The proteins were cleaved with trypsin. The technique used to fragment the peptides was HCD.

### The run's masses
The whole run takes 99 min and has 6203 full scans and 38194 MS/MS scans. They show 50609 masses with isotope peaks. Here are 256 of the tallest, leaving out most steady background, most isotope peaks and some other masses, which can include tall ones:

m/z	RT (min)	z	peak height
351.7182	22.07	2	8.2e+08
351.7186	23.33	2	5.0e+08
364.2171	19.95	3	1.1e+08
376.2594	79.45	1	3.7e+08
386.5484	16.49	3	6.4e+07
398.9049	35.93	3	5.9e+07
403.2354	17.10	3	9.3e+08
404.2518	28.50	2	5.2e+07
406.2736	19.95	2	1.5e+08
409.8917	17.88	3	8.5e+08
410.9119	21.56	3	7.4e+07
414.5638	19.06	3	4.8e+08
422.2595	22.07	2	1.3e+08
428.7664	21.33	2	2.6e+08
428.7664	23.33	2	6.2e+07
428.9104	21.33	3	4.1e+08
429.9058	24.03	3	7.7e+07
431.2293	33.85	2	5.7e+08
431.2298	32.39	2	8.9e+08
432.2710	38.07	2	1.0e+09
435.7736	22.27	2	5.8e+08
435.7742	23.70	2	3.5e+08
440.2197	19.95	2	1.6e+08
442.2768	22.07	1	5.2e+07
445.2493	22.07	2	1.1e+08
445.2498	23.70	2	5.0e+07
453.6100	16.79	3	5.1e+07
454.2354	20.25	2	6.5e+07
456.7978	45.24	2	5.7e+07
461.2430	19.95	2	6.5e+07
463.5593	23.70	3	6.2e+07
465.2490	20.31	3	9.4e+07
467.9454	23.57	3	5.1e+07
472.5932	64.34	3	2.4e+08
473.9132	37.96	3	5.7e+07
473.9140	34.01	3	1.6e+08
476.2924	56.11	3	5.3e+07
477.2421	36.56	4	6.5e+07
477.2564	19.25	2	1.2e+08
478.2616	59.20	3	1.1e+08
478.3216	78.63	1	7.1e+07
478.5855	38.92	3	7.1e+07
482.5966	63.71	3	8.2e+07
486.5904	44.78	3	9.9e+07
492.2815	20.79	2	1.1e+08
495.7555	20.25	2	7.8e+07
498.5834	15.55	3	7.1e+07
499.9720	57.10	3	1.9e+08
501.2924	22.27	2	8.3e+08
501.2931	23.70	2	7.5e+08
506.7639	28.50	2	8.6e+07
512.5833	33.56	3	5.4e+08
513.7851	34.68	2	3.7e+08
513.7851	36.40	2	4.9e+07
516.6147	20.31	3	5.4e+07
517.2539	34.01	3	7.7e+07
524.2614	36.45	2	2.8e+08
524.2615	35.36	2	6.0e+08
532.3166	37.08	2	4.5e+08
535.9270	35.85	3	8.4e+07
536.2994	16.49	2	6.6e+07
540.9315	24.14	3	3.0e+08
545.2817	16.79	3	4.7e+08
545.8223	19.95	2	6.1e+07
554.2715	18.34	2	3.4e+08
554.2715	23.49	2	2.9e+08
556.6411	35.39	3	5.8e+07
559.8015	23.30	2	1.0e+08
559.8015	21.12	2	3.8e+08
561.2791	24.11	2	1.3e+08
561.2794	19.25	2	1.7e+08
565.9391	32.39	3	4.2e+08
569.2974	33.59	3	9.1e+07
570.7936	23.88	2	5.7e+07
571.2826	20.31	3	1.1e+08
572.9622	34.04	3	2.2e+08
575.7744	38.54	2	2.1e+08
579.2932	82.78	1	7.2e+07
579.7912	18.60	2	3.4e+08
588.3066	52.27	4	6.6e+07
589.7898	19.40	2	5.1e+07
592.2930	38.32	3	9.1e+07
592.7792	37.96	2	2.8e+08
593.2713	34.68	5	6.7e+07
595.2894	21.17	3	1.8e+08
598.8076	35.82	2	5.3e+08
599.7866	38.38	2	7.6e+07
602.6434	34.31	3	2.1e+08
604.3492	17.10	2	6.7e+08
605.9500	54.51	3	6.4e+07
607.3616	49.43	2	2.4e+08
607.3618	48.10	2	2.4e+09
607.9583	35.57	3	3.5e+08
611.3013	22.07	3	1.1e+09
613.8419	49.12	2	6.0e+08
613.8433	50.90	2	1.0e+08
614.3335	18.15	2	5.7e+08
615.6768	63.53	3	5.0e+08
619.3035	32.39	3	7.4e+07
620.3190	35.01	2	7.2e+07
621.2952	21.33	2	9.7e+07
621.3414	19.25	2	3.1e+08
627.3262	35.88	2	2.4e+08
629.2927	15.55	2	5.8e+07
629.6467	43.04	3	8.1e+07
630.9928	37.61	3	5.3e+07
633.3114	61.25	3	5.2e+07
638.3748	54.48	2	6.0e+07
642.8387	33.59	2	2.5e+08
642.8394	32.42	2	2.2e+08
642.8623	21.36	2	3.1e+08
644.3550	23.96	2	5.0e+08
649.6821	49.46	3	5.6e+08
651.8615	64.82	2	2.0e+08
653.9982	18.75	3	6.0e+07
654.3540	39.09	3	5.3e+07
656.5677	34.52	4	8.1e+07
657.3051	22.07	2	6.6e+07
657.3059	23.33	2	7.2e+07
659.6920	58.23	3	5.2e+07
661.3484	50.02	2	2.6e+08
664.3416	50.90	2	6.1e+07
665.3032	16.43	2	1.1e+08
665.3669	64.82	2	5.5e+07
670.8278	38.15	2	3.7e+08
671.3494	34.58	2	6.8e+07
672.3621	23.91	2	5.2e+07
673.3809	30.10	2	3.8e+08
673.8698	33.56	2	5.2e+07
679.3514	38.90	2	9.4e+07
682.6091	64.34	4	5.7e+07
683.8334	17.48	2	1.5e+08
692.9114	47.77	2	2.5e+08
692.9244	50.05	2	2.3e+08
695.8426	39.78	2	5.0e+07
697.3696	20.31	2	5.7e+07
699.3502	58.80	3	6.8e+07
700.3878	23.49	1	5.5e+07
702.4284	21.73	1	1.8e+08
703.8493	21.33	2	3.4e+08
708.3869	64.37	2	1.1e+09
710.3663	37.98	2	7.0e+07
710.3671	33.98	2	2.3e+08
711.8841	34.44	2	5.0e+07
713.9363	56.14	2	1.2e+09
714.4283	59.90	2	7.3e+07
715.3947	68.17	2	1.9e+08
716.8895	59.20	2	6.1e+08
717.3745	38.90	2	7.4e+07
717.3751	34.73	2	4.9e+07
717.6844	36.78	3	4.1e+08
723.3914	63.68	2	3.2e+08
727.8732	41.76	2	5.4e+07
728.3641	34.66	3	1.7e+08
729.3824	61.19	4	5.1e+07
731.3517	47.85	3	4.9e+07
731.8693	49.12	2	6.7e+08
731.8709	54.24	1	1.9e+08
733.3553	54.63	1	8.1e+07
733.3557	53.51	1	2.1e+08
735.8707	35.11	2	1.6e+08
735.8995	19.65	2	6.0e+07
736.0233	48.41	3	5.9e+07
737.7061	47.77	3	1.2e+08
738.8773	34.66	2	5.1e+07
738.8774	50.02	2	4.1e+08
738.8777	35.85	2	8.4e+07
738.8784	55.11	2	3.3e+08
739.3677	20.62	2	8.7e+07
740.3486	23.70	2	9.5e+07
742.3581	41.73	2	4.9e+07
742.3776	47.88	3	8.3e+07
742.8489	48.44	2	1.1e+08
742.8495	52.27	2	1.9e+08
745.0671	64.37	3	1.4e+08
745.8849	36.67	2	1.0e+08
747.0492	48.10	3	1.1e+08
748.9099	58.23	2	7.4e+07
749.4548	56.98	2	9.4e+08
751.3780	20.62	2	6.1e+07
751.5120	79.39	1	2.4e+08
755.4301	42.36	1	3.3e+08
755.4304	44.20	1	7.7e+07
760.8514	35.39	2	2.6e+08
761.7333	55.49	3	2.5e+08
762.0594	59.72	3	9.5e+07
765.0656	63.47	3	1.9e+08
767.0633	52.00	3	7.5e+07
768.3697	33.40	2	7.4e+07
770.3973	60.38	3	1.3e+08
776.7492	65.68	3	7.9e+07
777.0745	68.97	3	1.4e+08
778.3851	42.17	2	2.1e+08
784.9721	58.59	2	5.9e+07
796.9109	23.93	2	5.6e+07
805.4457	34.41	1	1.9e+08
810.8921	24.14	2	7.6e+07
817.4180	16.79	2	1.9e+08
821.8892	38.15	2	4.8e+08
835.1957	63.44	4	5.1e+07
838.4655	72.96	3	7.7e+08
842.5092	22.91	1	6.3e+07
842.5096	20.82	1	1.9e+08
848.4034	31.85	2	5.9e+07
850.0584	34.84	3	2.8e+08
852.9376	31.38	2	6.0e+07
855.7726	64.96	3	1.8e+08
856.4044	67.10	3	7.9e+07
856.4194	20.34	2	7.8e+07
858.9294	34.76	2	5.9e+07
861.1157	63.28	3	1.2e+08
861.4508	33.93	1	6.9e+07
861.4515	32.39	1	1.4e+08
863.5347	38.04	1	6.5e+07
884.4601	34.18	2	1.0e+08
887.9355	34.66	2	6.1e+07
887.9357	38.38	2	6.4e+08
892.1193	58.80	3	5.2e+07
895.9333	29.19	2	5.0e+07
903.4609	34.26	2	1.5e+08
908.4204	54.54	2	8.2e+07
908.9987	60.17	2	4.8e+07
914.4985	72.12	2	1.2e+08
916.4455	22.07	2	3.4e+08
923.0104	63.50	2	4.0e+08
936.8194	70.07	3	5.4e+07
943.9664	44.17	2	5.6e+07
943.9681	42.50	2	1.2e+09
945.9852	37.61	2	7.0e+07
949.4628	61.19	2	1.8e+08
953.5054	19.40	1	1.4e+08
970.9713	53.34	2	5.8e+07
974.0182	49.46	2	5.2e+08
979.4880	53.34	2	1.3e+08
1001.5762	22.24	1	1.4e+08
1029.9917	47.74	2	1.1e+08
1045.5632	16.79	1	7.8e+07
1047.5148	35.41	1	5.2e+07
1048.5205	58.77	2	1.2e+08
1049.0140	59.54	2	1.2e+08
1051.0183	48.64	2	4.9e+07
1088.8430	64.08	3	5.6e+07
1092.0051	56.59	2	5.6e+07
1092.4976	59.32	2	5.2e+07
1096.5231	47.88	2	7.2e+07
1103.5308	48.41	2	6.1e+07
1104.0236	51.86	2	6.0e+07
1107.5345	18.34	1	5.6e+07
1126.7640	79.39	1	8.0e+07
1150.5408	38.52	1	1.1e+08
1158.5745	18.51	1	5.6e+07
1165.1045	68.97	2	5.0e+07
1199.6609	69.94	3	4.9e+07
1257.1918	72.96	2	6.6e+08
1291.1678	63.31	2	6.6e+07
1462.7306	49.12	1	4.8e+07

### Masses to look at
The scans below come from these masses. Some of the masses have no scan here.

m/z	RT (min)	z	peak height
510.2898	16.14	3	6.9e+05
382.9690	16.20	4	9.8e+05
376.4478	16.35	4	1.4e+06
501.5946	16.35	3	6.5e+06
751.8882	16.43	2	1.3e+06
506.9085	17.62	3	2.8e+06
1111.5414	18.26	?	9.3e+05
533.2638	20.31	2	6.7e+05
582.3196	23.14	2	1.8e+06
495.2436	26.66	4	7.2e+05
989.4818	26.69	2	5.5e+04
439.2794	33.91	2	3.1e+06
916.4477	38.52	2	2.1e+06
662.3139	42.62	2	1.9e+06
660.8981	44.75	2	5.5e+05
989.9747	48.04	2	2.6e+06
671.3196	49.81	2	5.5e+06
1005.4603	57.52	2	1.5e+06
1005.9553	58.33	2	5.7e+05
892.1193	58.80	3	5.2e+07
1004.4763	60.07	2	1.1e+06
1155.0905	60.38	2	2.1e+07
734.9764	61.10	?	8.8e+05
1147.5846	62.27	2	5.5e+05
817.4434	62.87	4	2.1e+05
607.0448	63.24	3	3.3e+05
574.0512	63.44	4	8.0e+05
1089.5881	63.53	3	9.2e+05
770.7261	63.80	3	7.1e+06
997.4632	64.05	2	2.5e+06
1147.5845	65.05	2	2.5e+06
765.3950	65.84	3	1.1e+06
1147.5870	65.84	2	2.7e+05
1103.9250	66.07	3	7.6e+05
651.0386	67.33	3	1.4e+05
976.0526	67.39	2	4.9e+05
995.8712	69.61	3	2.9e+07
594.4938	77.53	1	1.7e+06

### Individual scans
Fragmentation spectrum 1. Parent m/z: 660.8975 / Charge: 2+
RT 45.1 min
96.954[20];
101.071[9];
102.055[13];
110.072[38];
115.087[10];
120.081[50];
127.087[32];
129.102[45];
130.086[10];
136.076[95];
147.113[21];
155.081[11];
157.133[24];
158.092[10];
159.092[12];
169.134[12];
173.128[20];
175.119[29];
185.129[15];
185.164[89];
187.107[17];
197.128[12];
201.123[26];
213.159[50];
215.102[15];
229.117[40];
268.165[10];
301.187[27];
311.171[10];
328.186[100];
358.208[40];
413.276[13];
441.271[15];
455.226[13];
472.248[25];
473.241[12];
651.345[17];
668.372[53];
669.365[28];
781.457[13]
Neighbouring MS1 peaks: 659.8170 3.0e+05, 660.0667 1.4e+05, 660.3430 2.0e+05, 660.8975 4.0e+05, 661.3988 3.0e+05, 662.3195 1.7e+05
Assignment: LVDLVIPVNGPGK (high, 99%)
Assignments:
- GP-CO internal, 127.087
- y1-H2O, 129.102
- y1-NH3, 130.086
- y1, 147.113
- GP internal, 155.081
- PV-CO internal, 169.134
- a2, 185.164
- y2-NH3, 187.107
- PV internal, 197.128
- DL-CO internal, 201.123
- b2, 213.159
- VD internal, 215.102
- DL internal, 229.117
- y3, 301.187
- PVN internal, 311.171
- b3, 328.186
- y4, 358.208
- a4, 413.276
- b4, 441.271
- y5-NH3, 455.226
- y5, 472.248
- y7-NH3, 651.345
- y7, 668.372
- y8, 781.457

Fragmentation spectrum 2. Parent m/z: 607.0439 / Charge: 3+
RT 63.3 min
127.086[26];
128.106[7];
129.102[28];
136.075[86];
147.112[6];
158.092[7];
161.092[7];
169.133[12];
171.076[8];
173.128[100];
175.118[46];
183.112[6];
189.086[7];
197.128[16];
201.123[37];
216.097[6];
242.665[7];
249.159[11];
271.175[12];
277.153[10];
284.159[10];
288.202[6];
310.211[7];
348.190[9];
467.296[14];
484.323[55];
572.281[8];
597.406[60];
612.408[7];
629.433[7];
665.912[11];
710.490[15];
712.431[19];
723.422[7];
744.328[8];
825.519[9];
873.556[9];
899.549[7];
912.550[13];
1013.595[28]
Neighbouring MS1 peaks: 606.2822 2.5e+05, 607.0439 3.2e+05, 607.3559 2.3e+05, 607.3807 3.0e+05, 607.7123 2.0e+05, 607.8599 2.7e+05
Assignment: KLITGVK[Carbamyl]YYILPVIR (low, 40%)
Assignments:
- immonium Y, 136.075
- y1-NH3, 158.092
- b3-H2O++, 169.133
- y1, 175.118
- PV internal, 197.128
- y4++, 242.665
- YI-CO internal, 249.159
- y2-NH3, 271.175
- YI internal, 277.153
- y2, 288.202
- LPV internal, 310.211
- y4-NH3, 467.296
- y4, 484.323
- y5, 597.406
- b6, 612.408
- y6, 710.490
- y7, 873.556

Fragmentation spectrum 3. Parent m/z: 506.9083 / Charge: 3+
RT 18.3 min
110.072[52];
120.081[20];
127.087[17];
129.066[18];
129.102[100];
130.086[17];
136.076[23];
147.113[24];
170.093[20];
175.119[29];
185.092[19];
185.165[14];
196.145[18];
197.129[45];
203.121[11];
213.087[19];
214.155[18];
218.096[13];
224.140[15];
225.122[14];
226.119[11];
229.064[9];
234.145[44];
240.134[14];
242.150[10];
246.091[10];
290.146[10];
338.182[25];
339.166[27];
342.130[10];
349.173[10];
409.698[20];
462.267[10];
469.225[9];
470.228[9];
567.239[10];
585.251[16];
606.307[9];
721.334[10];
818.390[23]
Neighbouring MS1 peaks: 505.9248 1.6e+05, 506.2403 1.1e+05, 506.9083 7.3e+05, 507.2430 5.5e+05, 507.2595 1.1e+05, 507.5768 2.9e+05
Assignment: QLNMVDPDEKDSK (high, 99%)
Assignments:
- y1-H2O, 129.102
- y1-NH3, 130.086
- y1, 147.113
- a2, 214.155
- b2-H2O, 224.140
- b2-NH3, 225.122
- y2, 234.145
- b2, 242.150
- b3-H2O, 338.182
- b3-NH3, 339.166
- PDE internal, 342.130
- y3, 349.173
- y7++, 409.698
- b4-H2O, 469.225
- PDEK internal, 470.228
- PDEKD internal, 585.251
- y5, 606.307
- y6, 721.334
- y7, 818.390

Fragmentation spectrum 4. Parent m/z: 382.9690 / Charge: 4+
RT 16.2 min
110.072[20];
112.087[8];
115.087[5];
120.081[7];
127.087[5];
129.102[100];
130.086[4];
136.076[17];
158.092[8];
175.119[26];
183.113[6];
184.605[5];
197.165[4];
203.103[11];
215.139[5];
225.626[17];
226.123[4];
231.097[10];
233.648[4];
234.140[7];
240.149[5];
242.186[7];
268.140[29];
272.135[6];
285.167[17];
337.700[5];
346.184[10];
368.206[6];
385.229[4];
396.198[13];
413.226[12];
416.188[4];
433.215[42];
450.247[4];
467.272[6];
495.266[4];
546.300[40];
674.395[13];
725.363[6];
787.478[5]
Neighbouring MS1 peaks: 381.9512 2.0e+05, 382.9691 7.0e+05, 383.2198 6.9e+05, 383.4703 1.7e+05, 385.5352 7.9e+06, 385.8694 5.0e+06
Assignment: QRQVTELKLSGNR (high, 99%)
Assignments:
- immonium R-NH3, 112.087
- y1-NH3, 158.092
- y1, 175.119
- TE-CO internal, 203.103
- TE internal, 231.097
- LK internal, 242.186
- b2-NH3, 268.140
- y2-NH3, 272.135
- b2, 285.167
- y6++, 337.700
- y3, 346.184
- a3, 385.229
- b3-NH3, 396.198
- b3, 413.226
- y4-NH3, 416.188
- y4, 433.215
- y8-NH3++, 450.247
- b4-NH3, 495.266
- y5, 546.300
- y6, 674.395
- b6-NH3, 725.363
- y7, 787.478

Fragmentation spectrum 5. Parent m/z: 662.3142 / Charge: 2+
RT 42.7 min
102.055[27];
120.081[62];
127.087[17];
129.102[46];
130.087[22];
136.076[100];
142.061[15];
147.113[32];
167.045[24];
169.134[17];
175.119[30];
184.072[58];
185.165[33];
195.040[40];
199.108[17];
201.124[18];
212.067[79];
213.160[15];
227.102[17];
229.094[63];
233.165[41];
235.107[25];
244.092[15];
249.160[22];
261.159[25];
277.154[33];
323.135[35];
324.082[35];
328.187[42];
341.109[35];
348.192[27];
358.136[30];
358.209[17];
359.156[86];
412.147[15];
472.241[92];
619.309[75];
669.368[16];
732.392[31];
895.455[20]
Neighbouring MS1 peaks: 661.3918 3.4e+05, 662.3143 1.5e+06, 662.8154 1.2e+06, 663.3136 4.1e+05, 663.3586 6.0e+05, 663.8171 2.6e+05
Assignment: NNEAYLFIN[Ammonia-loss]DK (medium, 70%)
Assignments:
- immonium E, 102.055
- immonium F, 120.081
- y1-H2O, 129.102
- y1-NH3, 130.087
- immonium Y, 136.076
- y1, 147.113
- b2-NH3, 212.067
- b2, 229.094
- LF-CO internal, 233.165
- AY internal, 235.107
- NE internal, 244.092
- YL-CO internal, 249.160
- LF internal, 261.159
- YL internal, 277.154
- b3-NH3, 341.109
- AYL internal, 348.192
- b3, 358.136
- y3, 359.156
- b4-NH3, 412.147
- y4, 472.241
- y5, 619.309
- y6, 732.392
- y7, 895.455

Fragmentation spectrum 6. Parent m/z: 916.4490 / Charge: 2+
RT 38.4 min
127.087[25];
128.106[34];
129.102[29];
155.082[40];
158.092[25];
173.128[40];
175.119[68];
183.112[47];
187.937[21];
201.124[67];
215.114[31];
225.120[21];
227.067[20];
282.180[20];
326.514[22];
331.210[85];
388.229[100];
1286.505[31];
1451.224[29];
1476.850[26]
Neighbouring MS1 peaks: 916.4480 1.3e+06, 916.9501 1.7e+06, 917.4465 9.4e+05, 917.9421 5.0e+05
Assignment: no confident match

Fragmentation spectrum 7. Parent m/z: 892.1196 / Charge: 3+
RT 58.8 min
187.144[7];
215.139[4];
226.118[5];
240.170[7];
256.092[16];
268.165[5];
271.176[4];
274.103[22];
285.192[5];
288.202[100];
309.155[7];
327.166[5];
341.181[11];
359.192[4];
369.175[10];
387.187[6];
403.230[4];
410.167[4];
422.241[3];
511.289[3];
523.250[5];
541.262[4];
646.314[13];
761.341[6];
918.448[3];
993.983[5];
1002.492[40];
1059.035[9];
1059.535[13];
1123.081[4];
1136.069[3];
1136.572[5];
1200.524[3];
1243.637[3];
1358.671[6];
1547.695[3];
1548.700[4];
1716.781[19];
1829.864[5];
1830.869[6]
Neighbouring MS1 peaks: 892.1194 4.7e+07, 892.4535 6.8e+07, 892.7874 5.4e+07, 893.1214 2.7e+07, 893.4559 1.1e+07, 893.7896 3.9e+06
Assignment: GDTIK[Carbamyl]LPAGTIAYLANRDDNEDLR (low, 40%)
Assignments:
- TI-CO internal, 187.144
- TI internal, 215.139
- PAG internal, 226.118
- b3-H2O, 256.092
- y2-NH3, 271.176
- b3, 274.103
- IK[Carbamyl] internal, 285.192
- y2, 288.202
- PAGT internal, 327.166
- a4, 359.192
- b4-H2O, 369.175
- b4, 387.187
- y3, 403.230
- PAGTIA internal, 511.289
- b5-NH3, 541.262
- y5, 646.314
- y6, 761.341
- y16++, 918.448
- y18-NH3++, 993.983
- y18++, 1002.492
- y19++, 1059.035
- y19++ 13C, 1059.535
- y20-NH3++, 1136.069
- b21++, 1136.572
- y10-NH3, 1200.524
- y13-NH3, 1547.695
- y13-NH3 13C, 1548.700

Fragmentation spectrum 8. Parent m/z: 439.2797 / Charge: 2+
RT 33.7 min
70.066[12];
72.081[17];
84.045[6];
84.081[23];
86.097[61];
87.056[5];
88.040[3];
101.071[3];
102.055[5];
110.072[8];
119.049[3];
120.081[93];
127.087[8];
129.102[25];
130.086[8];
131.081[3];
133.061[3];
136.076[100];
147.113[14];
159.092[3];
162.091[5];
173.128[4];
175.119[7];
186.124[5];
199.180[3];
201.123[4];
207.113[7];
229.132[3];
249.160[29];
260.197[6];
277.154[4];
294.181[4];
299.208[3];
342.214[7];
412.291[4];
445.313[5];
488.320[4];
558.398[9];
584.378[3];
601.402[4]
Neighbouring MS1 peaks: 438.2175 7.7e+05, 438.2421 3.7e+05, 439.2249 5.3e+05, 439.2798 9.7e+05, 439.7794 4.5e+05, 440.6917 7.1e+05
Assignment: YLLGK[Carbamyl]LK (medium, 65%)
Assignments:
- immonium K-NH3, 84.081
- immonium L/I, 86.097
- y1-H2O, 129.102
- y1-NH3, 130.086
- immonium Y, 136.076
- y1, 147.113
- a2, 249.160
- y2, 260.197
- b2, 277.154
- LGK[Carbamyl] internal, 342.214
- y4, 488.320
- y5-NH3, 584.378
- y5, 601.402

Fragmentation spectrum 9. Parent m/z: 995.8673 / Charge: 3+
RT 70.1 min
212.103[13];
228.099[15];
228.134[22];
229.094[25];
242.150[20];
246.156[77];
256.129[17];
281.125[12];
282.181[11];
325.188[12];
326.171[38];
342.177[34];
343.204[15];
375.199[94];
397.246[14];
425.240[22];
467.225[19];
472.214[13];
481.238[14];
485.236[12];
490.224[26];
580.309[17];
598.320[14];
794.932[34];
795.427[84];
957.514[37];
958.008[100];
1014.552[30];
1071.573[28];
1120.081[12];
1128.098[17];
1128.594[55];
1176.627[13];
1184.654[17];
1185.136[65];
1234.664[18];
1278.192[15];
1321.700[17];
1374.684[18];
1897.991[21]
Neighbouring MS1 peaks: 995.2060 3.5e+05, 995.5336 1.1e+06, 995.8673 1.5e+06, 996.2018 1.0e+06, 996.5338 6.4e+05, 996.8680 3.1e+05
Assignment: LAGTSSVINDLPLDVVAATFNLERNEAR (fairly high, 90%)
Assignments:
- IN internal, 228.134
- b3, 242.150
- y2, 246.156
- b4-H2O, 325.188
- DLP internal, 326.171
- b4, 343.204
- y3, 375.199
- PLDV internal, 425.240
- y4-NH3, 472.214
- b7-H2O, 598.320
- y14++, 795.427
- y17++, 958.008
- y18++, 1014.552
- b11, 1071.573
- y20-H2O++, 1120.081
- y21-H2O++, 1176.627
- y12-NH3, 1374.684
- y17-NH3, 1897.991

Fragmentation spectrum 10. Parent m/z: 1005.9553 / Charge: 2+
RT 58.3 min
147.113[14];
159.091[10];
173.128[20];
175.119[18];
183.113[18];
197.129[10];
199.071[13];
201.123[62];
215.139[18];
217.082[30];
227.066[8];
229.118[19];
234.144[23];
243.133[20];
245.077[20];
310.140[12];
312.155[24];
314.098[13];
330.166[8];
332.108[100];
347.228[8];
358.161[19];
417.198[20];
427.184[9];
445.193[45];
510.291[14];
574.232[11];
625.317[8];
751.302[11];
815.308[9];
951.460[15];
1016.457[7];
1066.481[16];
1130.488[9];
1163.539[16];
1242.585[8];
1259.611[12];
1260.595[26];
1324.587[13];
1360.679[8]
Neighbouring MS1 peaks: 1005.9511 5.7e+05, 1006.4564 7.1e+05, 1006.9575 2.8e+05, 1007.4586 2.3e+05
Assignment: ISEDIEPPN[Deamidated]GWM[Oxidation]DYLSK (medium, 75%); else ISEDIEPPN[Deamidated]GW[Oxidation]MDYLSK (very low, 20%)
Assignments (best match):
- y1, 147.113
- immonium W, 159.091
- a2, 173.128
- b2-H2O, 183.113
- b2, 201.123
- y2, 234.144
- PPN[Deamidated] internal, 310.140
- b3-H2O, 312.155
- SED-H2O internal, 314.098
- b3, 330.166
- SED internal, 332.108
- y3, 347.228
- EDI internal, 358.161
- a4, 417.198
- b4-H2O, 427.184
- b4, 445.193
- y4, 510.291
- y5, 625.317
- y8-CH4SO, 951.460
- y9-CH4SO, 1066.481
- y9, 1130.488
- y10-CH4SO, 1163.539
- y11-CH4SO, 1260.595
- y11, 1324.587

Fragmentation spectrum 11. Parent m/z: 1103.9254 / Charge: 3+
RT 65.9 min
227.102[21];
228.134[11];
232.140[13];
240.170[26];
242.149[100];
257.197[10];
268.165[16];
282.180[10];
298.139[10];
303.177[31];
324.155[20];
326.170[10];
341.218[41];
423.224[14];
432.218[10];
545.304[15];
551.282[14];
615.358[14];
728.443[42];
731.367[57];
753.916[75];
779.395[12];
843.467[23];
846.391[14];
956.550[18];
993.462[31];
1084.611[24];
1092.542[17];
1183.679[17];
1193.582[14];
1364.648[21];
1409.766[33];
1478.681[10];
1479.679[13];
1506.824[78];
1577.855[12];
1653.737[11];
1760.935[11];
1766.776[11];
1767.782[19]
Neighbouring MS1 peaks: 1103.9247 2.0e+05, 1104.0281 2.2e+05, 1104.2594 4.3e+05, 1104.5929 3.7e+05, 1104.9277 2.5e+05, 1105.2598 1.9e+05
Assignment: K[Carbamyl]LAGDPNLHFVESPALAPPEVQIDIALQQR (very low, 35%)
Assignments:
- PE internal, 227.102
- NL internal, 228.134
- QI internal, 242.149
- a2, 257.197
- b2-NH3, 268.165
- PAL internal, 282.180
- y2, 303.177
- PPE internal, 324.155
- PEV internal, 326.170
- VQI internal, 341.218
- PPEV internal, 423.224
- PPEVQ internal, 551.282
- y5, 615.358
- y6, 728.443
- y13++, 753.916
- y7, 843.467
- y8, 956.550
- y9, 1084.611
- y10, 1183.679
- y12, 1409.766
- y13, 1506.824
- y14, 1577.855

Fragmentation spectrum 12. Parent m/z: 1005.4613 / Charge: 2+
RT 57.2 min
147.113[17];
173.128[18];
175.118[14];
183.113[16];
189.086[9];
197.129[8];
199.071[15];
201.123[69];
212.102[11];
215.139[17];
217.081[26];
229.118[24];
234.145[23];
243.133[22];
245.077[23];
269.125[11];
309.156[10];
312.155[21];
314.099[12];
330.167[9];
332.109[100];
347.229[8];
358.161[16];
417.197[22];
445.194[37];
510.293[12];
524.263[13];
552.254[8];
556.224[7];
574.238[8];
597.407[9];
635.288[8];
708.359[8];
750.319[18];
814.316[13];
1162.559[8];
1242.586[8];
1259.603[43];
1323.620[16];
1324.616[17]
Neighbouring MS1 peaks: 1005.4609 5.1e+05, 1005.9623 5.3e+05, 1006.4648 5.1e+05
Assignment: ISEDIEPPNGWM[Oxidation]DYLSK (fairly high, 95%)
Assignments:
- y1, 147.113
- a2, 173.128
- b2-H2O, 183.113
- b2, 201.123
- y2, 234.145
- PNG internal, 269.125
- PPN internal, 309.156
- b3-H2O, 312.155
- SED-H2O internal, 314.099
- b3, 330.167
- SED internal, 332.109
- y3, 347.229
- EDI internal, 358.161
- a4, 417.197
- b4, 445.194
- y4, 510.293
- PPNGW internal, 552.254
- y6-CH4SO, 708.359
- y10-CH4SO, 1162.559
- y11-CH4SO, 1259.603

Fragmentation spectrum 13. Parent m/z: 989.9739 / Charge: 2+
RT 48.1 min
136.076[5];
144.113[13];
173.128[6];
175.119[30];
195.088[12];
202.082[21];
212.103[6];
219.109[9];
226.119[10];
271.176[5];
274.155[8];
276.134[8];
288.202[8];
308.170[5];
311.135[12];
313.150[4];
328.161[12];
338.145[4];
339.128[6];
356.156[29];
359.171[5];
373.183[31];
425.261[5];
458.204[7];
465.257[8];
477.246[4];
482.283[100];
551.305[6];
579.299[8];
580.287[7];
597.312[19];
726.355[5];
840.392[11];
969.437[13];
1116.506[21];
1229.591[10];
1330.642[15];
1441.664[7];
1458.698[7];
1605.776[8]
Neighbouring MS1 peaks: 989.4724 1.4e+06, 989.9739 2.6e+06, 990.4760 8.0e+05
Assignment: SNRFQTLYENEN[Deamidated]GHIR (high, 99%)
Assignments:
- immonium Y, 136.076
- y1, 175.119
- GH internal, 195.088
- b2, 202.082
- y2-NH3, 271.176
- FQ internal, 276.134
- y2, 288.202
- GHI internal, 308.170
- y3, 425.261
- y4-NH3, 465.257
- y4, 482.283
- y5-NH3, 580.287
- y5, 597.312
- y6, 726.355
- y7, 840.392
- y8, 969.437

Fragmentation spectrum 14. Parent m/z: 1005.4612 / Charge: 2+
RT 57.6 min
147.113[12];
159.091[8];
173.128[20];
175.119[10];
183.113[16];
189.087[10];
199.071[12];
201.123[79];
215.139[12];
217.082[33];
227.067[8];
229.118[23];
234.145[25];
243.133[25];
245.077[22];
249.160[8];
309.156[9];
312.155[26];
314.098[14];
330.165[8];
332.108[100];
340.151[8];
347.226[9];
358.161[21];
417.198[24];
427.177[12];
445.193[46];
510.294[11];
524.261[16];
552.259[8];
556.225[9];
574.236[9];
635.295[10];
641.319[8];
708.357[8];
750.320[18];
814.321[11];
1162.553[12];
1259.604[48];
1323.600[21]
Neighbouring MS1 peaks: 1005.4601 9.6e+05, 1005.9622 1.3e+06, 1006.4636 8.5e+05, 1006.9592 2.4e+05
The same precursor as scan 12 and at about the same time. Shared peaks include scan 12's b2, b3, b4, y1, y2, y3 and y4.
Assignment: ISEDIEPPNGWM[Oxidation]DYLSK (fairly high, 95%)
Assignments:
- y1, 147.113
- immonium W, 159.091
- a2, 173.128
- b2-H2O, 183.113
- b2, 201.123
- y2, 234.145
- PPN internal, 309.156
- b3-H2O, 312.155
- SED-H2O internal, 314.098
- b3, 330.165
- SED internal, 332.108
- EDI-H2O internal, 340.151
- y3, 347.226
- EDI internal, 358.161
- a4, 417.198
- b4, 445.193
- y4, 510.294
- PPNGW internal, 552.259
- y6-CH4SO, 708.357
- y10-CH4SO, 1162.553
- y11-CH4SO, 1259.604
- y11, 1323.600

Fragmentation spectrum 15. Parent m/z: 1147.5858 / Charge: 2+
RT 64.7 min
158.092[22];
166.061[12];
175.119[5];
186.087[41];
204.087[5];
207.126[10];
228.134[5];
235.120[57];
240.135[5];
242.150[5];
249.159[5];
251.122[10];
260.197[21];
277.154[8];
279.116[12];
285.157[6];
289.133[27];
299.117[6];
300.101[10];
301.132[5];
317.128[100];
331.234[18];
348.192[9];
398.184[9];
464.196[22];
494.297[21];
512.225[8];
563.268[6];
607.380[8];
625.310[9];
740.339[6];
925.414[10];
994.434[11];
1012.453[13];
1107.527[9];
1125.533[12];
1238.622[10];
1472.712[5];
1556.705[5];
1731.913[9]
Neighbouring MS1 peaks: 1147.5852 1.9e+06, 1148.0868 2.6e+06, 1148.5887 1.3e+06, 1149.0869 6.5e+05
Assignment: NAMFVPHYN[Deamidated]LNANSIIYALK (very low, 25%); else NAMFVPHYN[Deamidated]LNANSILYALK (very low, 25%); else NAMFVPHYNLN[Deamidated]ANSIIYALK (very low, 20%); else NAMFVPHYNLNAN[Deamidated]SIIYALK (very low, 15%)
Assignments (best match):
- a2, 158.092
- b2, 186.087
- LN internal, 228.134
- PH internal, 235.120
- IY-CO internal, 249.159
- MF-CO internal, 251.122
- y2, 260.197
- IY internal, 277.154
- MF internal, 279.116
- a3, 289.133
- b3-H2O, 299.117
- b3-NH3, 300.101
- HY internal, 301.132
- b3, 317.128
- y3, 331.234
- IYA internal, 348.192
- PHY internal, 398.184
- b4, 464.196
- y4, 494.297
- b5, 563.268
- y5, 607.380
- PHYN[Deamidated]LN internal, 740.339
- b14-H2O, 1556.705
- y15, 1731.913

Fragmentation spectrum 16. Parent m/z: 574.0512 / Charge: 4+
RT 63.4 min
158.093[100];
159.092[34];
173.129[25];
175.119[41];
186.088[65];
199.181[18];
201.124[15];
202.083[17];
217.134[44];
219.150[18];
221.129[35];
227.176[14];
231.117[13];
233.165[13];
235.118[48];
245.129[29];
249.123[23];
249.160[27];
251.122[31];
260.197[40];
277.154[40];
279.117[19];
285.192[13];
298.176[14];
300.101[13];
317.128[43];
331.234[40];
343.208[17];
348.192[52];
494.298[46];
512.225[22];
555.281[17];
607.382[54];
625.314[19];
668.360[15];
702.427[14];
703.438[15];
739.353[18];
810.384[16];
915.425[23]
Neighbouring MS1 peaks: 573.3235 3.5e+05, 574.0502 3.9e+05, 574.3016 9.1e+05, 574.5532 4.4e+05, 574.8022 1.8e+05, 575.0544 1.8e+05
Assignment: NAMFVPHYNLNANSIIYALK (low, 45%); else NAMFVPHYNLNANSILYALK (low, 45%)
Assignments (best match):
- a2, 158.093
- b2, 186.088
- y2, 260.197
- b3-NH3, 300.101
- b3, 317.128
- y3, 331.234
- IYA internal, 348.192
- y4, 494.298
- PHYN internal, 512.225
- y5, 607.382
- PHYNL internal, 625.314
- y6-NH3, 703.438
- PHYNLN internal, 739.353

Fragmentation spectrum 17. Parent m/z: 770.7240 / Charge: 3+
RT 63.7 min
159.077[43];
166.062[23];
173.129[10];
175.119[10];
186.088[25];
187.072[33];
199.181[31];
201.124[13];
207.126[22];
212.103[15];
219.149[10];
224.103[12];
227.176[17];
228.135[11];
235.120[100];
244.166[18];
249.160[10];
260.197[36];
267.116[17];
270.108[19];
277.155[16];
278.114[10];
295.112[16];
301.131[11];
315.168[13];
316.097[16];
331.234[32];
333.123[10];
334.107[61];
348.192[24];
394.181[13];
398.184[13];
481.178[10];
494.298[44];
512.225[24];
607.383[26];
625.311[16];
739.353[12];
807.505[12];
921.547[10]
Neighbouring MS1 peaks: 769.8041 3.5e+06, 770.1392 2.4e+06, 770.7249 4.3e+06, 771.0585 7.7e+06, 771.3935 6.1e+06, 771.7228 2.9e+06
Assignment: N[Deamidated]AM[Oxidation]FVPHYNLNANSIIYALK (medium, 80%)
Assignments:
- a2, 159.077
- b2, 187.072
- y2, 260.197
- b3-CH4SO, 270.108
- NSI internal, 315.168
- b3-H2O, 316.097
- y3, 331.234
- b3, 334.107
- IYA internal, 348.192
- M[Oxidation]FV internal, 394.181
- PHY internal, 398.184
- b4, 481.178
- y4, 494.298
- PHYN internal, 512.225
- y5, 607.383
- PHYNL internal, 625.311
- PHYNLN internal, 739.353
- y7, 807.505
- y8, 921.547

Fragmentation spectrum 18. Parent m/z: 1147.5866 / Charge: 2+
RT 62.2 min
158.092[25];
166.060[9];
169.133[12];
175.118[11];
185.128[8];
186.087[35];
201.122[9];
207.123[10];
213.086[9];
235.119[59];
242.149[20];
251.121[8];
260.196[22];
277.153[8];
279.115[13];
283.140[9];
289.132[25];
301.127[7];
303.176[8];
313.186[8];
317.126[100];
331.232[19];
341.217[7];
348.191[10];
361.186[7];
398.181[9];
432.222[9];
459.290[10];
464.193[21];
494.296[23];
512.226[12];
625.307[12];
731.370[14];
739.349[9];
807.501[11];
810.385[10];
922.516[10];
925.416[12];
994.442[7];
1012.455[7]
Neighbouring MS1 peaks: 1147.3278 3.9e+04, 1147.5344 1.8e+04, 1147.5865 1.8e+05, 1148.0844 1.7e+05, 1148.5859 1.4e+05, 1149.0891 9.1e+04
Assignment: NAMFVPHYNLNAN[Deamidated]SIIYALK (low, 40%); else NAMFVPHYNLNAN[Deamidated]SILYALK (low, 40%)
Assignments (best match):
- a2, 158.092
- AL internal, 185.128
- b2, 186.087
- SI internal, 201.122
- PH-CO internal, 207.123
- PH internal, 235.119
- MF-CO internal, 251.121
- y2, 260.196
- IY internal, 277.153
- MF internal, 279.115
- a3, 289.132
- HY internal, 301.127
- b3, 317.126
- y3, 331.232
- IYA internal, 348.191
- PHY internal, 398.181
- b4, 464.193
- y4, 494.296
- PHYN internal, 512.226
- PHYNL internal, 625.307
- PHYNLN internal, 739.349
- y7, 807.501
- y8, 922.516

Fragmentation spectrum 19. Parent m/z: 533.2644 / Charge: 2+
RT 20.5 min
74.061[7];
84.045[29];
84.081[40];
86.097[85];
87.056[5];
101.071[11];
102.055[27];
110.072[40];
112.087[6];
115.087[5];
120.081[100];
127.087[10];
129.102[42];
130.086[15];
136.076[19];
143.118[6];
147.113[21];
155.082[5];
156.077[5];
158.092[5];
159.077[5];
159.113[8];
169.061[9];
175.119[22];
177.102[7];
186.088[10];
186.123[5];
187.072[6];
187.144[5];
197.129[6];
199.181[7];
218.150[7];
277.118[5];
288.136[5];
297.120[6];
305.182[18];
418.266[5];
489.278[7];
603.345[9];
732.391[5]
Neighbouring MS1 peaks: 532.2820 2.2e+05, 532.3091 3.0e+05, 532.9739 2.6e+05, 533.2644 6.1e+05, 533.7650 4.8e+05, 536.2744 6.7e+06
Assignment: EGFEGQISAK (high, 99%)
Assignments:
- immonium E-H2O, 84.045
- immonium K-NH3, 84.081
- immonium L/I, 86.097
- immonium Q, 101.071
- a1, 102.055
- immonium F, 120.081
- y1-H2O, 129.102
- y1-NH3, 130.086
- y1, 147.113
- GQ-CO internal, 158.092
- a2, 159.077
- b2-H2O, 169.061
- GQ internal, 186.088
- b2, 187.072
- y2, 218.150
- FE internal, 277.118
- y3, 305.182
- y4, 418.266
- y6, 603.345
- y7, 732.391

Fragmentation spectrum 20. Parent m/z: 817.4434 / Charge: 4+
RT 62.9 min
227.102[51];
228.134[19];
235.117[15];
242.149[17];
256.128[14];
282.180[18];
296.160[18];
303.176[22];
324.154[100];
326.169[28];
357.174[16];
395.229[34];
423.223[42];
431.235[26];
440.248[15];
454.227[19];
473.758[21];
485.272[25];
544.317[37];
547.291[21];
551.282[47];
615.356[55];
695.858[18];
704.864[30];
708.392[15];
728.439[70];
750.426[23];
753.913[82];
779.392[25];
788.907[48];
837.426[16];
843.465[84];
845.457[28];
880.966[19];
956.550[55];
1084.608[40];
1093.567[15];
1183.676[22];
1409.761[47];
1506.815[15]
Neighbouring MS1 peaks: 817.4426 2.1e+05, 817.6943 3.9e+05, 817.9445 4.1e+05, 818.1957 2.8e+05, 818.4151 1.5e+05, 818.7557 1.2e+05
Assignment: KLAGDPNLHFVESPALAPPEVQIDIALQQR (low, 50%); else KLAGDPNLHFVESPALAPPEVQIDLALQQR (low, 50%)
Assignments (best match):
- PE internal, 227.102
- NL internal, 228.134
- QI internal, 242.149
- SPA internal, 256.128
- PAL internal, 282.180
- y2, 303.176
- PPE internal, 324.154
- PEV internal, 326.169
- EVQ internal, 357.174
- PPEV internal, 423.223
- y3, 431.235
- PEVQ internal, 454.227
- b9++, 473.758
- b5, 485.272
- y4, 544.317
- b10++, 547.291
- PPEVQ internal, 551.282
- y5, 615.356
- b13-H2O++, 695.858
- b13++, 704.864
- y6, 728.439
- y13++, 753.913
- b15++, 788.907
- y7, 843.465
- b16++, 845.457
- b17++, 880.966
- y8, 956.550
- y9, 1084.608
- b10, 1093.567
- y10, 1183.676
- y12, 1409.761
- y13, 1506.815

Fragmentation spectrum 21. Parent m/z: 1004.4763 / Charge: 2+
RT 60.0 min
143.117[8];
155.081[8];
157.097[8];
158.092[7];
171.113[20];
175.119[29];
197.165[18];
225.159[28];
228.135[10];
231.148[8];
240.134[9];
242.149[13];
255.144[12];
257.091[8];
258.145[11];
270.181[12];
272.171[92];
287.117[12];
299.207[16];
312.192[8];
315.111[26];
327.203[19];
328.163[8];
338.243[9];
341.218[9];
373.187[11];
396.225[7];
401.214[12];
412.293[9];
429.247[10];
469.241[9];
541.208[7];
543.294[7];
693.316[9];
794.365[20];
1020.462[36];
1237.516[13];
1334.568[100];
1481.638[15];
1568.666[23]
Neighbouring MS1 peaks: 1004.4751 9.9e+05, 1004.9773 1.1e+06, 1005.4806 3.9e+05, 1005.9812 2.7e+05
Assignment: GVLGLSFPGC[Carbamidomethyl]PETYEEPR (high, 99%)
Assignments:
- LG-CO internal, 143.117
- PG internal, 155.081
- b2, 157.097
- y1-NH3, 158.092
- LG internal, 171.113
- y1, 175.119
- GLS-H2O internal, 240.134
- y2-NH3, 255.144
- GLS internal, 258.145
- b3, 270.181
- y2, 272.171
- a4, 299.207
- PGC[Carbamidomethyl] internal, 315.111
- b4, 327.203
- y3, 401.214
- PGC[Carbamidomethyl]PE internal, 541.208
- y5, 693.316
- y6, 794.365
- y8, 1020.462
- y10, 1237.516
- y11, 1334.568
- y12, 1481.638
- y13, 1568.666

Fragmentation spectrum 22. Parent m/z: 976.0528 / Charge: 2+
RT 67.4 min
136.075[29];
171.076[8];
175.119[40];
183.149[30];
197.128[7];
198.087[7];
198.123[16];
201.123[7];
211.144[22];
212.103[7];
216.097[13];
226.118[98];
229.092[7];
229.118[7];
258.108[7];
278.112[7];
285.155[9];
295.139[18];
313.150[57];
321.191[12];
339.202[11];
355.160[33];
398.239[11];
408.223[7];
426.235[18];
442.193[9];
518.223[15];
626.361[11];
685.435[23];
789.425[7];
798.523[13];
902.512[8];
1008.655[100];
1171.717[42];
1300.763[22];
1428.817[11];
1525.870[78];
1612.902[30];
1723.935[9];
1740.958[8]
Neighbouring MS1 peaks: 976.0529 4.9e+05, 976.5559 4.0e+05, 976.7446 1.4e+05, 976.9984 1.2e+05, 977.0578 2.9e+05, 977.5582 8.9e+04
Assignment: LPQSPQEYPILGLNLLR (high, 99%)
Assignments:
- immonium Y, 136.075
- y1, 175.119
- a2, 183.149
- QS-H2O internal, 198.087
- PQ-CO internal, 198.123
- b2, 211.144
- QS internal, 216.097
- PQ internal, 226.118
- QE internal, 258.108
- GLN internal, 285.155
- PQS-H2O internal, 295.139
- PQS internal, 313.150
- b3-H2O, 321.191
- b3, 339.202
- PQE internal, 355.160
- a4, 398.239
- b4-H2O, 408.223
- b4, 426.235
- SPQE internal, 442.193
- PQEY internal, 518.223
- y6, 685.435
- y7, 798.523
- y9, 1008.655
- y10, 1171.717
- y11, 1300.763
- y12, 1428.817
- y13, 1525.870
- y14, 1612.902
- y15-NH3, 1723.935
- y15, 1740.958

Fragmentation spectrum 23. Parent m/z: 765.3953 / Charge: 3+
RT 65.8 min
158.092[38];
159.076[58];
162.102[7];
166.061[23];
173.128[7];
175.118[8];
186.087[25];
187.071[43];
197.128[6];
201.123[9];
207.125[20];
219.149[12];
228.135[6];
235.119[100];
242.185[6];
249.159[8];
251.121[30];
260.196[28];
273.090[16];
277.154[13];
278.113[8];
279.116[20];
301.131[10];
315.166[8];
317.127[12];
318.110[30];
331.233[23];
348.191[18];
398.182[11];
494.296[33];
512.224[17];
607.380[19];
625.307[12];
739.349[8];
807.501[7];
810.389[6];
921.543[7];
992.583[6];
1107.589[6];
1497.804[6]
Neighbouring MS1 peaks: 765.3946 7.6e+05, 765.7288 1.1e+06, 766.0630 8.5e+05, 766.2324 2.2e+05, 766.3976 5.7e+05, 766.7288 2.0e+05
Assignment: NAMFVPHYNLN[Deamidated]ANSIIYALK (low, 40%); else NAMFVPHYNLN[Deamidated]ANSILYALK (low, 40%); else NAMFVPHYN[Deamidated]LNANSIIYALK (very low, 10%)
Assignments (best match):
- a2, 158.092
- b2, 186.087
- y2-H2O, 242.185
- y2, 260.196
- NSI internal, 315.166
- b3, 317.127
- y3, 331.233
- IYA internal, 348.191
- PHY internal, 398.182
- y4, 494.296
- PHYN internal, 512.224
- y5, 607.380
- PHYNL internal, 625.307
- y7, 807.501
- y8, 921.543
- y9, 992.583
- y13, 1497.804

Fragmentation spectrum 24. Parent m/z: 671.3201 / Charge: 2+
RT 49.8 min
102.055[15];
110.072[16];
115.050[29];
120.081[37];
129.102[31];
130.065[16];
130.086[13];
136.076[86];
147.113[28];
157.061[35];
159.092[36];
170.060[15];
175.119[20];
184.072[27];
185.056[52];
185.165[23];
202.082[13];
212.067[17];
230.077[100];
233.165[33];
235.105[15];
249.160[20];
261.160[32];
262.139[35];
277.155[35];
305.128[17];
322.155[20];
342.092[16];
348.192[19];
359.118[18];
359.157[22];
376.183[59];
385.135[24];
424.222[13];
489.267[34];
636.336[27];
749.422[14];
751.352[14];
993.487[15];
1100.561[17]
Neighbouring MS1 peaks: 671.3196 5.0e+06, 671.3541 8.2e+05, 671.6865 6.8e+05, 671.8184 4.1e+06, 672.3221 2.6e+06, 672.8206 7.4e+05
Assignment: NN[Deamidated]EAYLFINDK (medium, 70%); else N[Deamidated]NEAYLFINDK (very low, 25%)
Assignments (best match):
- immonium E, 102.055
- immonium F, 120.081
- y1-H2O, 129.102
- y1-NH3, 130.086
- immonium Y, 136.076
- y1, 147.113
- a2, 202.082
- b2-H2O, 212.067
- b2, 230.077
- LF-CO internal, 233.165
- YL-CO internal, 249.160
- LF internal, 261.160
- y2, 262.139
- YL internal, 277.155
- b3-NH3, 342.092
- AYL internal, 348.192
- b3, 359.118
- y3-NH3, 359.157
- y3, 376.183
- YLF internal, 424.222
- y4, 489.267
- y5, 636.336
- y6, 749.422

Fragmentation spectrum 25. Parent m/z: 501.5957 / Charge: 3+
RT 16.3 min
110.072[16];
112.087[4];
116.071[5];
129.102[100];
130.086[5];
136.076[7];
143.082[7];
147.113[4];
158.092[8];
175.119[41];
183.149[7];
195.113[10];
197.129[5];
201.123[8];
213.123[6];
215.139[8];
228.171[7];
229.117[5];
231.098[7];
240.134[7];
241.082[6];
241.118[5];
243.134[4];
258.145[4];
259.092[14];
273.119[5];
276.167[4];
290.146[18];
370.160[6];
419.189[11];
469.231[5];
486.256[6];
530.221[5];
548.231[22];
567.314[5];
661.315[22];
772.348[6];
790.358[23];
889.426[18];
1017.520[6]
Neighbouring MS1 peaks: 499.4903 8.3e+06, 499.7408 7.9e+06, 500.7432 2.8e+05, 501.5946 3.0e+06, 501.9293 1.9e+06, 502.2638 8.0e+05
Assignment: KEEVKVEIEEDR (high, 99%)
Assignments:
- immonium R-NH3, 112.087
- y1-NH3, 158.092
- y1, 175.119
- EV-CO internal, 201.123
- EI-CO internal, 215.139
- VK internal, 228.171
- EV internal, 229.117
- EE-CO internal, 231.098
- b2-H2O, 240.134
- EE-H2O internal, 241.082
- b2-NH3, 241.118
- EI internal, 243.134
- b2, 258.145
- EE internal, 259.092
- y2-NH3, 273.119
- y2, 290.146
- b3-NH3, 370.160
- y3, 419.189
- b4-NH3, 469.231
- b4, 486.256
- y4-H2O, 530.221
- y4, 548.231
- y5, 661.315
- y6-H2O, 772.348
- y6, 790.358
- y7, 889.426
- y8, 1017.520

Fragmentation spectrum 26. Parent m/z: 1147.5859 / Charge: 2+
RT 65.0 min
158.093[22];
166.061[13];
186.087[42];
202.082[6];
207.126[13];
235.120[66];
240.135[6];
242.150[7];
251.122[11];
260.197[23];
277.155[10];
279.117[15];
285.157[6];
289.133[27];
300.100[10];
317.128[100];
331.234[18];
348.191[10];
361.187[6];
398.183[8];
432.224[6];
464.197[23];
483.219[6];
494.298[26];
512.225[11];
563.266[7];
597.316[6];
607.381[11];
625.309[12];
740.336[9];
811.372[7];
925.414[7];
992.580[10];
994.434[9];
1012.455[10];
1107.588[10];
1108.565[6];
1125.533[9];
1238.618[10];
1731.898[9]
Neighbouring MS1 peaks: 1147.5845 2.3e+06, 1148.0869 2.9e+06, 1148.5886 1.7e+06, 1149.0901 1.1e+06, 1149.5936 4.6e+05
Assignment: NAMFVPHYNLN[Deamidated]ANSIIYALK (low, 45%); else NAMFVPHYNLN[Deamidated]ANSILYALK (low, 45%); else NAMFVPHYN[Deamidated]LNANSIIYALK (very low, 5%)
Assignments (best match):
- a2, 158.093
- b2, 186.087
- NS internal, 202.082
- PH-CO internal, 207.126
- PH internal, 235.120
- MF-CO internal, 251.122
- y2, 260.197
- IY internal, 277.155
- MF internal, 279.117
- a3, 289.133
- b3-NH3, 300.100
- b3, 317.128
- y3, 331.234
- IYA internal, 348.191
- PHY internal, 398.183
- b4, 464.197
- y4, 494.298
- PHYN internal, 512.225
- b5, 563.266
- y5, 607.381
- PHYNL internal, 625.309
- PHYNLN[Deamidated] internal, 740.336
- y9, 992.580
- y15, 1731.898

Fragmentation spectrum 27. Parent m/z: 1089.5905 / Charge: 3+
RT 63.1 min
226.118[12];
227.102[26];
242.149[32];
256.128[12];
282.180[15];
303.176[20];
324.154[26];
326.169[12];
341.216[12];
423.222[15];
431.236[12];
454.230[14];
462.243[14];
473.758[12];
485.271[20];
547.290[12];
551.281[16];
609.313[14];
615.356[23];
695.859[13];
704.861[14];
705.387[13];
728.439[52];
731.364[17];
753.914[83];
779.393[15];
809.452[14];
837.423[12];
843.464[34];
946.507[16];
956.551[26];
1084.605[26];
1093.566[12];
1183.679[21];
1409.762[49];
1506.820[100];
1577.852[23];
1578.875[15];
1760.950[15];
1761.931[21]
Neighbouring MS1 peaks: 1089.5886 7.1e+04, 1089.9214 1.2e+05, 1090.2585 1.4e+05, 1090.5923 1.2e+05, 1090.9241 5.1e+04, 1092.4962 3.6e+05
Assignment: KLAGDPNLHFVESPALAPPEVQIDIALQQR (low, 50%); else KLAGDPNLHFVESPALAPPEVQIDLALQQR (low, 50%)
Assignments (best match):
- PE internal, 227.102
- QI internal, 242.149
- SPA internal, 256.128
- PAL internal, 282.180
- y2, 303.176
- PPE internal, 324.154
- PEV internal, 326.169
- VQI internal, 341.216
- PPEV internal, 423.222
- y3, 431.236
- PEVQ internal, 454.230
- PNLH internal, 462.243
- b9++, 473.758
- b5, 485.271
- b10++, 547.290
- PPEVQ internal, 551.281
- PNLHF internal, 609.313
- y5, 615.356
- b13-H2O++, 695.859
- b13++, 704.861
- y12++, 705.387
- y6, 728.439
- y13++, 753.914
- b8, 809.452
- y7, 843.464
- b9, 946.507
- y8, 956.551
- y9, 1084.605
- b10, 1093.566
- y10, 1183.679
- y12, 1409.762
- y13, 1506.820
- y14, 1577.852

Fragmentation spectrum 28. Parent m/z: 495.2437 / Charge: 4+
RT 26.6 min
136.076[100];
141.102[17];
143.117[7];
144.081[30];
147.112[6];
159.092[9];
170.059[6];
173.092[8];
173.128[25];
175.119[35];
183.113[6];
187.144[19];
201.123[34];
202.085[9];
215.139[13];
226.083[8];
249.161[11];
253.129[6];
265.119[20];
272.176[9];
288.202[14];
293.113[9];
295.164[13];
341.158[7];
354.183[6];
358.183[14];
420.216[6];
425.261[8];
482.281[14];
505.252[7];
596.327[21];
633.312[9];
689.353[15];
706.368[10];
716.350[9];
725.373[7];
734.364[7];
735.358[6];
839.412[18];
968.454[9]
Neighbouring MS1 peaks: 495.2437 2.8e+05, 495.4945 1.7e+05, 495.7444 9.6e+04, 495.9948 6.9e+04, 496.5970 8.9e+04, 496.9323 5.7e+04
Against scan 13, this peptide measures about 0.99 Da lighter. Recurring here: scan 13's b2, y1, y2, y3 and y4. Moved by the same mass: that scan's y5 to 596.327, y6 to 725.373, y7 to 839.412, y8 to 968.454.
Assignment: SNRFQTLYENENGHIR (high, 99%)
Assignments:
- immonium Y, 136.076
- y1, 175.119
- TL-CO internal, 187.144
- b2, 202.085
- TL internal, 215.139
- b4++, 253.129
- YE-CO internal, 265.119
- y2, 288.202
- YE internal, 293.113
- b3-NH3, 341.158
- y6-H2O++, 354.183
- b3, 358.183
- y3, 425.261
- y4, 482.281
- b4, 505.252
- y5, 596.327
- b5, 633.312
- a6, 706.368
- b6-H2O, 716.350
- y6, 725.373
- b6, 734.364
- y7, 839.412
- y8, 968.454

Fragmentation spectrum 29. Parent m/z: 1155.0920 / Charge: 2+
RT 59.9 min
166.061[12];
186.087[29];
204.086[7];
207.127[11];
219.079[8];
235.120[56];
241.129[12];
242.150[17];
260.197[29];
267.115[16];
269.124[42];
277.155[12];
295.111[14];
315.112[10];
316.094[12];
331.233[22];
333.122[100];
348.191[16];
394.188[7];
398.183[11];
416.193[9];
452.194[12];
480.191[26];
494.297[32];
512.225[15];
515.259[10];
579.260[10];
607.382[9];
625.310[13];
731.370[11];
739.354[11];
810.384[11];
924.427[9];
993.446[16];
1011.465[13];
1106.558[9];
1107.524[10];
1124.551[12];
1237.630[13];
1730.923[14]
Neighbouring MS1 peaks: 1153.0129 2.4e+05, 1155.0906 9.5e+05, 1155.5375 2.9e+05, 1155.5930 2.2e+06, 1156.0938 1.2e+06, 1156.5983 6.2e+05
Assignment: NAM[Oxidation]FVPHYNLNANSIIYALK (low, 45%); else NAM[Oxidation]FVPHYNLNANSILYALK (low, 45%)
Assignments (best match):
- b2, 186.087
- AM[Oxidation] internal, 219.079
- PH internal, 235.120
- y2, 260.197
- M[Oxidation]F-CO internal, 267.115
- b3-CH4SO, 269.124
- IY internal, 277.155
- M[Oxidation]F internal, 295.111
- b3-H2O, 315.112
- b3-NH3, 316.094
- y3, 331.233
- b3, 333.122
- IYA internal, 348.191
- PHY internal, 398.183
- b4-CH4SO, 416.193
- a4, 452.194
- b4, 480.191
- y4, 494.297
- PHYN internal, 512.225
- b5-CH4SO, 515.259
- b5, 579.260
- y5, 607.382
- PHYNL internal, 625.310
- PHYNLN internal, 739.354
- y15, 1730.923

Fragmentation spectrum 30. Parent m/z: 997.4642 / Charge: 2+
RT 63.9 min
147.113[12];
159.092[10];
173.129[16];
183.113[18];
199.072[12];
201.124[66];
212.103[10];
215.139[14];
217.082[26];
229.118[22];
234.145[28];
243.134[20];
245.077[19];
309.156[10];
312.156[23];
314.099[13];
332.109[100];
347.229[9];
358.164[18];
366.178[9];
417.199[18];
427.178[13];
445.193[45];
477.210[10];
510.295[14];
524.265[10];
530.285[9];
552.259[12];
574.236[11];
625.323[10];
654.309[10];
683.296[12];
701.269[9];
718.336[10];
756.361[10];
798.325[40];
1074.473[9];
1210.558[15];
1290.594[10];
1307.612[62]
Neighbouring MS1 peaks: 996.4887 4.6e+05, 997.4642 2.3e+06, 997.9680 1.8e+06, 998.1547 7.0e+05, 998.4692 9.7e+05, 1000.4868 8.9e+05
Against scan 14, this peptide measures about 15.99 Da lighter. Recurring here: scan 14's b2, b4, y1, y2, y3 and y4. Moved by the same mass: scan 14's y11 to 1307.612.
Assignment: ISEDIEPPNGWMDYLSK (high, 99%)
Assignments:
- y1, 147.113
- immonium W, 159.092
- a2, 173.129
- b2-H2O, 183.113
- SE-H2O internal, 199.072
- b2, 201.124
- PN internal, 212.103
- IE-CO internal, 215.139
- SE internal, 217.082
- DI internal, 229.118
- y2, 234.145
- IE internal, 243.134
- ED internal, 245.077
- PPN internal, 309.156
- b3-H2O, 312.156
- SED-H2O internal, 314.099
- SED internal, 332.109
- y3, 347.229
- EDI internal, 358.164
- PPNG internal, 366.178
- a4, 417.199
- b4-H2O, 427.178
- b4, 445.193
- y4, 510.295
- PPNGW internal, 552.259
- y5, 625.323
- y11++, 654.309
- PPNGWM internal, 683.296
- PNGWMD internal, 701.269
- y6, 756.361
- y10, 1210.558
- y11-NH3, 1290.594
- y11, 1307.612

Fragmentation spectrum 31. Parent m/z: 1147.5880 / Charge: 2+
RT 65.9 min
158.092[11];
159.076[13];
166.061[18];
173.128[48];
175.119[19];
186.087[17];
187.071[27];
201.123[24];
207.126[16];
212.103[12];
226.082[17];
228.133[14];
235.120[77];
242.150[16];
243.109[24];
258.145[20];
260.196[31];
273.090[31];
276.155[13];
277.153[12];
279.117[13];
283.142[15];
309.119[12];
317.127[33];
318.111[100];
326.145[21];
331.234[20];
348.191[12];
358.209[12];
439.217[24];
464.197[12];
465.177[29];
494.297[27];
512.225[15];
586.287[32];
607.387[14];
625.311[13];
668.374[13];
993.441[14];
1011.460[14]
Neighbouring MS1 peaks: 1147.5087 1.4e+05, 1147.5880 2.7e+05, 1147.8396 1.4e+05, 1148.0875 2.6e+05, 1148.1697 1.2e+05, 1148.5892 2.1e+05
Assignment: NAMFVPHYN[Deamidated]LNANSIIYALK (very low, 20%); else NAMFVPHYNLN[Deamidated]ANSIIYALK (very low, 15%); else NAMFVPHYNLNAN[Deamidated]SIIYALK (very low, 15%); else N[Deamidated]AMFVPHYNLNANSIIYALK (very low, 10%)
Assignments (best match):
- a2, 158.092
- b2, 186.087
- y2, 260.196
- b3, 317.127
- y3, 331.234
- b4, 464.197
- y4, 494.297
- y5, 607.387

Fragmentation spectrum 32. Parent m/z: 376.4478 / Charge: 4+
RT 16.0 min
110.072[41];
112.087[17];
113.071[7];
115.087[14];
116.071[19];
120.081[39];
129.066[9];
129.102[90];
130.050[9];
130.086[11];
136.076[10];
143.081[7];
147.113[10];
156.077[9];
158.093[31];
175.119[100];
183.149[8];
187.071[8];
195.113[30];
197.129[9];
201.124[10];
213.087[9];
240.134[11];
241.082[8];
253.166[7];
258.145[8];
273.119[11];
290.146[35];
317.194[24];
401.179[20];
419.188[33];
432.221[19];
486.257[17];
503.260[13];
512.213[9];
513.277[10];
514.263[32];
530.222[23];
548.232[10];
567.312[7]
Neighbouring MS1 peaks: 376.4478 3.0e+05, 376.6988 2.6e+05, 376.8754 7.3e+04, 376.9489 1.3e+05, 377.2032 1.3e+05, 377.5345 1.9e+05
Same neutral mass as scan 25, in a different charge state and at about the same time. Recurring here: scan 25's b2, b4, y1, y2, y3 and y4.
Assignment: KEEVKVEIEEDR (high, 99%)
Assignments:
- immonium R-NH3, 112.087
- y1-NH3, 158.093
- y1, 175.119
- b2-H2O, 240.134
- b2, 258.145
- y2-NH3, 273.119
- y2, 290.146
- y3-H2O, 401.179
- y3, 419.188
- b4, 486.257
- y4-H2O, 530.222
- y4, 548.232

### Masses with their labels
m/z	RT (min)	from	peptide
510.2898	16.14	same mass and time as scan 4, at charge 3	QRQVTELKLSGNR
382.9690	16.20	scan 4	QRQVTELKLSGNR
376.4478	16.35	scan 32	KEEVKVEIEEDR
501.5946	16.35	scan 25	KEEVKVEIEEDR
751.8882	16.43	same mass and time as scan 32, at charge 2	KEEVKVEIEEDR
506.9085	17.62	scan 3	QLNMVDPDEKDSK
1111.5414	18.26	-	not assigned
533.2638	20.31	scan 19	EGFEGQISAK
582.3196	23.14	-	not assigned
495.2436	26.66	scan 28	SNRFQTLYENENGHIR
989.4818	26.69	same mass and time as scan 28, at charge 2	SNRFQTLYENENGHIR
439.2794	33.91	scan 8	YLLGK[Carbamyl]LK (uncertain)
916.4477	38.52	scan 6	not assigned
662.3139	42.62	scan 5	NNEAYLFIN[Ammonia-loss]DK (uncertain)
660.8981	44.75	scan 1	LVDLVIPVNGPGK
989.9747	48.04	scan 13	SNRFQTLYENEN[Deamidated]GHIR
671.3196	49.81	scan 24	NN[Deamidated]EAYLFINDK (site uncertain)
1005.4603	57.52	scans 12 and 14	ISEDIEPPNGWM[Oxidation]DYLSK
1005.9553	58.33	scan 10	ISEDIEPPN[Deamidated]GWM[Oxidation]DYLSK (site uncertain)
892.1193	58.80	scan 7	GDTIK[Carbamyl]LPAGTIAYLANRDDNEDLR (only a guess)
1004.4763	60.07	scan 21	GVLGLSFPGC[Carbamidomethyl]PETYEEPR
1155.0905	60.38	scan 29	NAM[Oxidation]FVPHYNLNANSIIYALK (I or L uncertain)
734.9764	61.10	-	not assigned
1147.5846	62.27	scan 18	NAMFVPHYNLNAN[Deamidated]SIIYALK (only a guess)
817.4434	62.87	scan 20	KLAGDPNLHFVESPALAPPEVQIDIALQQR (I or L uncertain)
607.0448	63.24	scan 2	KLITGVK[Carbamyl]YYILPVIR (only a guess)
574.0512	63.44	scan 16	NAMFVPHYNLNANSIIYALK (I or L uncertain)
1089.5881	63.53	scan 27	KLAGDPNLHFVESPALAPPEVQIDIALQQR (I or L uncertain)
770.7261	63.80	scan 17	N[Deamidated]AM[Oxidation]FVPHYNLNANSIIYALK (uncertain)
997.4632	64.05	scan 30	ISEDIEPPNGWMDYLSK
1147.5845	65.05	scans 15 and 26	NAMFVPHYNLN[Deamidated]ANSIIYALK (site uncertain)
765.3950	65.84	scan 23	NAMFVPHYNLN[Deamidated]ANSIIYALK (site uncertain)
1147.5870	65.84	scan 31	NAMFVPHYN[Deamidated]LNANSIIYALK (only a guess)
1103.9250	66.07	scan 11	K[Carbamyl]LAGDPNLHFVESPALAPPEVQIDIALQQR (only a guess)
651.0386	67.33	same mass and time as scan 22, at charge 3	LPQSPQEYPILGLNLLR
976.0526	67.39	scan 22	LPQSPQEYPILGLNLLR
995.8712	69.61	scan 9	LAGTSSVINDLPLDVVAATFNLERNEAR
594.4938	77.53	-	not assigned